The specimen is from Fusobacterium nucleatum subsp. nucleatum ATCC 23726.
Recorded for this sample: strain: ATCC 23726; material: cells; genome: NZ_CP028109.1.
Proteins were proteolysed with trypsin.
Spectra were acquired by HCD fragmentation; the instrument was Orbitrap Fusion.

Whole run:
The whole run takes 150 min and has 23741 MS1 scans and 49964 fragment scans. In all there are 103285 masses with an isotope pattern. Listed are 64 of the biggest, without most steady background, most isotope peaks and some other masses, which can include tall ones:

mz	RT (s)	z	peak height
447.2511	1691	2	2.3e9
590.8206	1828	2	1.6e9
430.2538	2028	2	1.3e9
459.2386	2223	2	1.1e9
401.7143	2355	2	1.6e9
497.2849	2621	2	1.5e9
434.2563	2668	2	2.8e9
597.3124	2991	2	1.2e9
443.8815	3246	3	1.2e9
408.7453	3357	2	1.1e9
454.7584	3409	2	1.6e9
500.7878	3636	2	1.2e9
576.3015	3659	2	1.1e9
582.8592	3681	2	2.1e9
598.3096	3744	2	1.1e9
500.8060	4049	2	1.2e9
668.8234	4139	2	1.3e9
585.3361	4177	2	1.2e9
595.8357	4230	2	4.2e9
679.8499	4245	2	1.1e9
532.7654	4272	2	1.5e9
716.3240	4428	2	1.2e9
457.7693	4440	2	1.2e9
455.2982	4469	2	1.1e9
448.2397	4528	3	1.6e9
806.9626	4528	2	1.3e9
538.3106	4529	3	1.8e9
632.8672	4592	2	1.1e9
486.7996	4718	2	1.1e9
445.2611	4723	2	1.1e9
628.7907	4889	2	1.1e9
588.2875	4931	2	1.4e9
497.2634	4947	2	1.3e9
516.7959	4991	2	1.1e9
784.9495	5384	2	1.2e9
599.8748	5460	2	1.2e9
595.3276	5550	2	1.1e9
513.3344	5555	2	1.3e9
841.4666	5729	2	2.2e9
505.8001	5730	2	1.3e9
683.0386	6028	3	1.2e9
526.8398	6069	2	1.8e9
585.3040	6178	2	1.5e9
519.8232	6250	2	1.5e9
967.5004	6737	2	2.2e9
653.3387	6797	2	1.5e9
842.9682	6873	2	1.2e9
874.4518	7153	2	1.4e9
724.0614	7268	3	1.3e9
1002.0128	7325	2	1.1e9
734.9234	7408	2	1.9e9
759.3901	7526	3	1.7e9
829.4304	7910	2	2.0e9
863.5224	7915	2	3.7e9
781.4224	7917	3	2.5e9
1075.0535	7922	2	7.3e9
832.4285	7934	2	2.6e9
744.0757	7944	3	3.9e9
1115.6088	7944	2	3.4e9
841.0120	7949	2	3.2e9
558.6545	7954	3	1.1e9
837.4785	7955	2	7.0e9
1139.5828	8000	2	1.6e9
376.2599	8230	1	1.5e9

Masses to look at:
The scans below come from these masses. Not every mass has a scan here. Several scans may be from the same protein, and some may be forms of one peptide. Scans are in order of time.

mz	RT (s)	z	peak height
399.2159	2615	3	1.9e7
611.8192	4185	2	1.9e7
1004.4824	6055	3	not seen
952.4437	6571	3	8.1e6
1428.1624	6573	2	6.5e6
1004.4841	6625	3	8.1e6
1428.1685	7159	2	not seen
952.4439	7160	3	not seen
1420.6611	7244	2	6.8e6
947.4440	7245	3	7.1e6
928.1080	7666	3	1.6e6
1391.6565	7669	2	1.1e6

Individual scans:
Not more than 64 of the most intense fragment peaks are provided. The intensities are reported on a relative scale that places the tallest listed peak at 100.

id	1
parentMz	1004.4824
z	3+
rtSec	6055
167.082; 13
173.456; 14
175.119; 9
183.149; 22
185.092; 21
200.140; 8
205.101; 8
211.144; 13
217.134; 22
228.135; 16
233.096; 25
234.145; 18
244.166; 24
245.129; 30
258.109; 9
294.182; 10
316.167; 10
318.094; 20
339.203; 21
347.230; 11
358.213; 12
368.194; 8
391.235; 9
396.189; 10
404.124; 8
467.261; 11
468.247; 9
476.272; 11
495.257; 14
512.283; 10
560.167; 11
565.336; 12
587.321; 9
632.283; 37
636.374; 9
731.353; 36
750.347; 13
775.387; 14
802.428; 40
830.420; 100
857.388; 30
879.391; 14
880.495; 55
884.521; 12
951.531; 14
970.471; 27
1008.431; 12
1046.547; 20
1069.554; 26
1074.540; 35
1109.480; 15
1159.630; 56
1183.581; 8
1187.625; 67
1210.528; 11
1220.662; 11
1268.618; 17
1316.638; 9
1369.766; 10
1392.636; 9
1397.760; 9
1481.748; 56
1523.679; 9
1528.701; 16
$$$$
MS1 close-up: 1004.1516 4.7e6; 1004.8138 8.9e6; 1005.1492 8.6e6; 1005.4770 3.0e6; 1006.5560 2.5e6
Annotation: 234.145 = y2, 339.203 = int(PIQ), 347.230 = y3, 358.213 = int(PFL), 404.124 = int(EC(+57.02)N), 468.247 = int(PIQE), 476.272 = y4, 632.283 = b6, 731.353 = b7, 750.347 = y6, 802.428 = a8, 830.420 = b8, 879.391 = y7, 1008.431 = y8, 1046.547 = a10, 1074.540 = b10, 1109.480 = y9, 1159.630 = a11, 1187.625 = b11, 1210.528 = y10, 1369.766 = a13, 1397.760 = b13
Suggested sequence: RMGATDVVPFLPIQEM(+15.99)TTEEC(+57.02)NEISK - 0.99
Source protein: glutamate formimidoyltransferase (ftcD, D5RBK0)

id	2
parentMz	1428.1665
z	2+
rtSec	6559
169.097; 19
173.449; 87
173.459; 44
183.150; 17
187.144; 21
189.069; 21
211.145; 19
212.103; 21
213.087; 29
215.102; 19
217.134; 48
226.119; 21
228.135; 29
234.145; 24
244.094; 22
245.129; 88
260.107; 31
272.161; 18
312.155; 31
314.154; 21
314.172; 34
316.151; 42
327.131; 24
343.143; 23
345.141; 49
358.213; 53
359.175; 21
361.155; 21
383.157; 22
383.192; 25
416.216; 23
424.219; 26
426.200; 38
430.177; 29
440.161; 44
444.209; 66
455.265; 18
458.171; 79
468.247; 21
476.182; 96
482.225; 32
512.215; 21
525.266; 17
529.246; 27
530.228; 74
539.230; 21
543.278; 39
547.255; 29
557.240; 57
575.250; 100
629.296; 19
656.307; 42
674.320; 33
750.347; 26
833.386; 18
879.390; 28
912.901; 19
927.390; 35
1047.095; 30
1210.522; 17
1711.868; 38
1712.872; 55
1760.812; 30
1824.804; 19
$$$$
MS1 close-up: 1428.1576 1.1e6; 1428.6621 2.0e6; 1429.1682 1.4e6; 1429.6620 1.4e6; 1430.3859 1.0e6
Against scan 1, the neutral mass is about 156.11 Da lighter. Recurring here: scan 1's y2, y6, y7 and y10. Shifted by that mass: that scan's b6 to 476.182 (b5 here), b7 to 575.250 (b6 here), b8 to 674.320 (b7 here).
Annotation: 189.069 = b2, 234.145 = y2, 260.107 = b3, 314.172 = int(DVV), 316.151 = int(TDV), 343.143 = b4-H2O, 345.141 = int(GATD), 358.213 = int(PFL), 361.155 = b4, 444.209 = int(NEIS), 455.265 = int(PFLP), 458.171 = b5-H2O, 468.247 = int(PIQE), 476.182 = b5, 547.255 = a6, 557.240 = b6-H2O, 575.250 = b6, 656.307 = b7-H2O, 674.320 = b7, 750.347 = y6, 879.390 = y7, 912.901 = y15^2+, 1210.522 = y10, 1760.812 = y15-CH4SO, 1824.804 = y15
Suggested sequence: MGATDVVPFLPIQEM(+15.99)TTEEC(+57.02)NEISK - 0.90
Source protein: glutamate formimidoyltransferase (ftcD, D5RBK0)

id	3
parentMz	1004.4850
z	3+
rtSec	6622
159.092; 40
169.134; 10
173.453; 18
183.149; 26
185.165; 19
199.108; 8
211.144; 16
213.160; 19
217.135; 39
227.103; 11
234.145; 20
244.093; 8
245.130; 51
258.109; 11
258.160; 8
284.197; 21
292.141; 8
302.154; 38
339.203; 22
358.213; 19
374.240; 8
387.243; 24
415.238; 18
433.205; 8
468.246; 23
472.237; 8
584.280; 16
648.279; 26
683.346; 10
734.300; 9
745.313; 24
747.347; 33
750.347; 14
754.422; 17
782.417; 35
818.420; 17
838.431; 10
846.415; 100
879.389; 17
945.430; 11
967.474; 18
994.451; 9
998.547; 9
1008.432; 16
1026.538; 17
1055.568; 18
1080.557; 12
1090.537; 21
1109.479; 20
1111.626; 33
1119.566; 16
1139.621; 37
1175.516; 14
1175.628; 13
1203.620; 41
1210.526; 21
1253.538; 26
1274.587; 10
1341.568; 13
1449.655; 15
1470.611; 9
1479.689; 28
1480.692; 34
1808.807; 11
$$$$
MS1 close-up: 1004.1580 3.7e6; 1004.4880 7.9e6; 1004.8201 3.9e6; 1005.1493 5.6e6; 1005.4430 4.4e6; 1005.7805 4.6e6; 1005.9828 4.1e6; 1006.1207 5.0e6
The same precursor as scan 1, but 9 min later. A modification may sit on another residue here, which would move the fragments between the two sites. The peaks in common include scan 1's y2, y6, y7, y8, y9 and y10.
Annotation: 234.145 = y2, 339.203 = int(PIQ), 358.213 = int(PFL), 468.246 = int(PIQE), 472.237 = b9^2+, 584.280 = b6-CH4SO, 648.279 = b6, 683.346 = b7-CH4SO, 747.347 = b7, 750.347 = y6, 782.417 = b8-CH4SO, 818.420 = a8, 846.415 = b8, 879.389 = y7, 1008.432 = y8, 1026.538 = b10-CH4SO, 1090.537 = b10, 1109.479 = y9, 1139.621 = b11-CH4SO, 1175.628 = a11, 1203.620 = b11, 1210.526 = y10, 1341.568 = y11, 1470.611 = y12, 1808.807 = y15
Suggested sequence: RM(+15.99)GATDVVPFLPIQEMTTEEC(+57.02)NEISK - 0.90
Source protein: glutamate formimidoyltransferase (ftcD, D5RBK0)

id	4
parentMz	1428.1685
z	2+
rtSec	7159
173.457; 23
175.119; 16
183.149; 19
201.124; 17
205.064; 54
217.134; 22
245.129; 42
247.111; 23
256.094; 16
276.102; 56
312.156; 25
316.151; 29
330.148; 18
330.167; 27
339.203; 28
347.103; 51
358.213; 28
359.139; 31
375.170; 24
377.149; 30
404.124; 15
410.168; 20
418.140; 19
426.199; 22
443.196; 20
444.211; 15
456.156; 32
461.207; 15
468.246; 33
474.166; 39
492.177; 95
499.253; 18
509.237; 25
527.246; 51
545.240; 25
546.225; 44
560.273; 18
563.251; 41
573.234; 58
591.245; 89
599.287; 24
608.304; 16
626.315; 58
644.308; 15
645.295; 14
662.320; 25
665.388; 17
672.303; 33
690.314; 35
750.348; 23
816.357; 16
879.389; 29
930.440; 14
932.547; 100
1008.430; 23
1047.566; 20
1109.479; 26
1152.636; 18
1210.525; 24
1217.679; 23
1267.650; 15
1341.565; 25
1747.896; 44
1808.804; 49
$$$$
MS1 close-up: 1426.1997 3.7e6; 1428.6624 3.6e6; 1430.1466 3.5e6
The same precursor as scan 2, but 10 min later. A modification may sit on another residue here, which would move the fragments between the two sites. The peaks in common include scan 2's y6, y7 and y10.
Annotation: 205.064 = b2, 276.102 = b3, 312.156 = int(EIS-H2O), 316.151 = int(TDV), 330.167 = int(EIS), 339.203 = int(PIQ), 358.213 = int(PFL), 359.139 = b4-H2O, 377.149 = b4, 404.124 = int(EC(+57.02)N), 444.211 = int(NEIS), 468.246 = int(PIQE), 474.166 = b5-H2O, 492.177 = b5, 527.246 = b6-CH4SO, 563.251 = a6, 573.234 = b6-H2O, 591.245 = b6, 599.287 = int(PIQEM), 626.315 = b7-CH4SO, 662.320 = a7, 672.303 = b7-H2O, 690.314 = b7, 750.348 = y6, 879.389 = y7, 1008.430 = y8, 1109.479 = y9, 1210.525 = y10, 1341.565 = y11, 1808.804 = y15
Suggested sequence: M(+15.99)GATDVVPFLPIQEMTTEEC(+57.02)NEISK - 0.99
Source protein: glutamate formimidoyltransferase (ftcD, D5RBK0)

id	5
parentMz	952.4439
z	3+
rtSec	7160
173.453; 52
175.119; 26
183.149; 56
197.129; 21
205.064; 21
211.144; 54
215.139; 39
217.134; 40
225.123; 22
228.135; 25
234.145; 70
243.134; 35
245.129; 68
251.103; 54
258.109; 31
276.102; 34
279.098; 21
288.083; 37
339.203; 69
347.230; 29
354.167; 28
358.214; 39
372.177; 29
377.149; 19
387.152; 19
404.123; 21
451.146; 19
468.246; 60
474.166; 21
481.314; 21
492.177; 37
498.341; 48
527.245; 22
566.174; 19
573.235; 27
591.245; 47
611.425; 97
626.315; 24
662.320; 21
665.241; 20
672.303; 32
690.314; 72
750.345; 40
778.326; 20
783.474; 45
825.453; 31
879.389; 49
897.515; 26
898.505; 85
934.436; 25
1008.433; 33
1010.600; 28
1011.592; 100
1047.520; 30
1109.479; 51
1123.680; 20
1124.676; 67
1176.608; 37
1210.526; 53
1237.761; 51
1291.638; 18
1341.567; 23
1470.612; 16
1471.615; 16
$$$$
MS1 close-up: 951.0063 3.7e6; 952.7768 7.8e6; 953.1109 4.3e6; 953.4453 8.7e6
Same neutral mass as scan 2, in a different charge state, but 10 min later. A modification may sit on another residue here, which would move the fragments between the two sites. Recurring here: scan 2's y2, y6, y7 and y10.
Annotation: 205.064 = b2, 234.145 = y2, 276.102 = b3, 339.203 = int(PIQ), 347.230 = y3, 358.214 = int(PFL), 377.149 = b4, 404.123 = int(EC(+57.02)N), 468.246 = int(PIQE), 474.166 = b5-H2O, 492.177 = b5, 527.245 = b6-CH4SO, 573.235 = b6-H2O, 591.245 = b6, 626.315 = b7-CH4SO, 662.320 = a7, 672.303 = b7-H2O, 690.314 = b7, 750.345 = y6, 879.389 = y7, 934.436 = b9, 1008.433 = y8, 1047.520 = b10, 1109.479 = y9, 1210.526 = y10, 1341.567 = y11, 1470.612 = y12, 1471.615 = y12 isotope
Suggested sequence: M(+15.99)GATDVVPFLPIQEMTTEEC(+57.02)NEISK - 0.99
Source protein: glutamate formimidoyltransferase (ftcD, D5RBK0)
Probably co-isolated: DYDGDVLIINGDIPLIR, 2+, precursor 951.00. Ions: 175.119 = y1, 279.098 = b2, 451.146 = b4, 498.341 = y4, 566.174 = b5, 611.425 = y5, 665.241 = b6, 778.326 = b7, 783.474 = y7, 897.515 = y8, 1010.600 = y9, 1123.680 = y10

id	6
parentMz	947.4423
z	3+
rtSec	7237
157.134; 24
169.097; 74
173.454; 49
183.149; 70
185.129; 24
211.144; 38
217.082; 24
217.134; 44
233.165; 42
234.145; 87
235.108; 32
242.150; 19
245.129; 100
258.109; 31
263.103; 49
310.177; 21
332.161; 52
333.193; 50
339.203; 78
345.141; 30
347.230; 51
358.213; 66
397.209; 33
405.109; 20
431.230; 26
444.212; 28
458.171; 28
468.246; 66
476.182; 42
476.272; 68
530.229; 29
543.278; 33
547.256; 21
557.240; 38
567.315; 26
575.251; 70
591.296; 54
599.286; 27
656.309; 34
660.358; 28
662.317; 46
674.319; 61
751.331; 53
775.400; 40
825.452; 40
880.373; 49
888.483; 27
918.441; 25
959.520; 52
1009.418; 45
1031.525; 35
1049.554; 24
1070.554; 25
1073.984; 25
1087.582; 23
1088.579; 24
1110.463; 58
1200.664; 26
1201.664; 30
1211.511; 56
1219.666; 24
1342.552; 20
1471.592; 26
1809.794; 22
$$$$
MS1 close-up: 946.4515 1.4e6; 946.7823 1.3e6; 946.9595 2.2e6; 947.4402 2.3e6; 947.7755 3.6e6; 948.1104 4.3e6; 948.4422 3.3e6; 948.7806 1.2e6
Against scan 2, this peptide measures about 15.01 Da lighter. Shared peaks include scan 2's b5, b6, b7 and y2. Moved by the same mass: scan 2's y15 to 1809.794.
Annotation: 234.145 = y2, 339.203 = int(PIQ), 345.141 = int(GATD), 347.230 = y3, 358.213 = int(PFL), 405.109 = int(EC(+57.02)N(+0.98)), 458.171 = b5-H2O, 468.246 = int(PIQE), 476.182 = b5, 476.272 = y4, 547.256 = a6, 557.240 = b6-H2O, 575.251 = b6, 591.296 = y5, 599.286 = int(PIQEM), 656.309 = b7-H2O, 674.319 = b7, 751.331 = y6, 880.373 = y7, 918.441 = b9, 1009.418 = y8, 1031.525 = b10, 1110.463 = y9, 1211.511 = y10, 1342.552 = y11, 1471.592 = y12, 1809.794 = y15
Suggested sequence: MGATDVVPFLPIQEMTTEEC(+57.02)N(+0.98)EISK - 0.99
Source protein: glutamate formimidoyltransferase (ftcD, D5RBK0)

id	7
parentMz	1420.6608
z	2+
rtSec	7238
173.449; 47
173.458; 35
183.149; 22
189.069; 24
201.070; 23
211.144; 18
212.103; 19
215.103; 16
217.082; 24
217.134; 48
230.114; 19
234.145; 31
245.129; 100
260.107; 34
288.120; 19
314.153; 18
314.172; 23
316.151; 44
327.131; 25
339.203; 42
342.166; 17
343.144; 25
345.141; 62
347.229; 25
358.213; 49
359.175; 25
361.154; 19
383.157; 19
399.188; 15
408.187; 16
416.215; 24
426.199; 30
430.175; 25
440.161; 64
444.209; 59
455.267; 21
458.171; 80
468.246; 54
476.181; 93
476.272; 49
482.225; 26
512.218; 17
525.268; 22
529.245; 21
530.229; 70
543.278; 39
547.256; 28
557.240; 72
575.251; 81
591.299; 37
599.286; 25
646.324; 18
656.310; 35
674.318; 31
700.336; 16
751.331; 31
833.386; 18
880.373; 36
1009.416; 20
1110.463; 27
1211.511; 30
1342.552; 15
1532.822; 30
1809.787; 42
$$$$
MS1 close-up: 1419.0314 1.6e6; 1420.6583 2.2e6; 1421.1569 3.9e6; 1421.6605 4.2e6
The same neutral mass as scan 6, at another charge and at about the same time. Shared peaks include that scan's y5, y6, y7, y8, y9, y10, y11 and y15.
Annotation: 189.069 = b2, 212.103 = int(GAT-H2O), 230.114 = int(GAT), 234.145 = y2, 260.107 = b3, 288.120 = int(ATD), 314.172 = int(DVV), 316.151 = int(TDV), 339.203 = int(PIQ), 343.144 = b4-H2O, 345.141 = int(GATD), 347.229 = y3, 358.213 = int(PFL), 361.154 = b4, 455.267 = int(PFLP), 458.171 = b5-H2O, 468.246 = int(PIQE), 476.181 = b5, 476.272 = y4, 547.256 = a6, 557.240 = b6-H2O, 575.251 = b6, 591.299 = y5, 599.286 = int(PIQEM), 646.324 = a7, 656.310 = b7-H2O, 674.318 = b7, 700.336 = int(PIQEMT), 751.331 = y6, 880.373 = y7, 1009.416 = y8, 1110.463 = y9, 1211.511 = y10, 1342.552 = y11, 1809.787 = y15
Suggested sequence: MGATDVVPFLPIQEMTTEEC(+57.02)N(+0.98)EISK - 0.99
Source protein: glutamate formimidoyltransferase (ftcD, D5RBK0)

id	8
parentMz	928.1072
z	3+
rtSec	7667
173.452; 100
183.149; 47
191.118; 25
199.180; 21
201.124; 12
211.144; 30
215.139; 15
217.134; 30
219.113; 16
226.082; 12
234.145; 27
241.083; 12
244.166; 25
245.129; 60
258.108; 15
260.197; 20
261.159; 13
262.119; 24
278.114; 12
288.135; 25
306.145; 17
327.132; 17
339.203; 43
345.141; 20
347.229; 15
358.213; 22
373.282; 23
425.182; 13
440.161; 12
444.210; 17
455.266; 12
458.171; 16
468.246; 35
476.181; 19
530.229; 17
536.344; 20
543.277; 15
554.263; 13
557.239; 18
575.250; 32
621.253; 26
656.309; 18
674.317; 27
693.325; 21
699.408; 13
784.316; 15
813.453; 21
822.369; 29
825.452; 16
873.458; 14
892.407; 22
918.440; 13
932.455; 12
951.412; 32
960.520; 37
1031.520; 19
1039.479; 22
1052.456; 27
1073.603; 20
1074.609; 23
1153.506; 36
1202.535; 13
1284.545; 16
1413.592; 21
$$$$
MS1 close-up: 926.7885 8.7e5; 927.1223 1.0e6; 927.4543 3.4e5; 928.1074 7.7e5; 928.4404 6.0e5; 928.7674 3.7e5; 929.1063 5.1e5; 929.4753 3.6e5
Compared with scan 6, this peptide measures about 58.01 Da lighter. The peaks in common include scan 6's b5, b6, b7, b9, b10, y2 and y3. Moved by the same mass: scan 6's y6 to 693.325, y7 to 822.369, y8 to 951.412, y9 to 1052.456, y10 to 1153.506.
Annotation: 234.145 = y2, 339.203 = int(PIQ), 345.141 = int(GATD), 347.229 = y3, 358.213 = int(PFL), 444.210 = int(NEIS), 455.266 = int(PFLP), 458.171 = b5-H2O, 468.246 = int(PIQE), 476.181 = b5, 557.239 = b6-H2O, 575.250 = b6, 656.309 = b7-H2O, 674.317 = b7, 693.325 = y6, 822.369 = y7, 918.440 = b9, 951.412 = y8, 1031.520 = b10, 1052.456 = y9, 1153.506 = y10, 1284.545 = y11, 1413.592 = y12
Suggested sequence: MGATDVVPFLPIQEMTTEECNEISK - 0.99
Source protein: glutamate formimidoyltransferase (ftcD, D5RBK0)

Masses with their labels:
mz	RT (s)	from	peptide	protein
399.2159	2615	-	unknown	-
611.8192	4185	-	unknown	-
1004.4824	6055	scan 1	RMGATDVVPFLPIQEM(+15.99)TTEEC(+57.02)NEISK	ftcD
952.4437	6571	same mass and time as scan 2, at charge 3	MGATDVVPFLPIQEM(+15.99)TTEEC(+57.02)NEISK	ftcD
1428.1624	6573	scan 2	MGATDVVPFLPIQEM(+15.99)TTEEC(+57.02)NEISK	ftcD
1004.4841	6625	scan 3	RM(+15.99)GATDVVPFLPIQEMTTEEC(+57.02)NEISK	ftcD
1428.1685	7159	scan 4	M(+15.99)GATDVVPFLPIQEMTTEEC(+57.02)NEISK	ftcD
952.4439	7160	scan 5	M(+15.99)GATDVVPFLPIQEMTTEEC(+57.02)NEISK	ftcD
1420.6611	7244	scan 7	MGATDVVPFLPIQEMTTEEC(+57.02)N(+0.98)EISK	ftcD
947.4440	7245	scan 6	MGATDVVPFLPIQEMTTEEC(+57.02)N(+0.98)EISK	ftcD
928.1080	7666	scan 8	MGATDVVPFLPIQEMTTEECNEISK	ftcD
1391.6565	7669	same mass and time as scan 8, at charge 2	MGATDVVPFLPIQEMTTEECNEISK	ftcD

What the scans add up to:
- Scans 1, 2, 3, 4, 5, 6, 7 and 8: 2 peptides of glutamate formimidoyltransferase (ftcD, D5RBK0). These scans cover residues 84-109 of its 321 residues.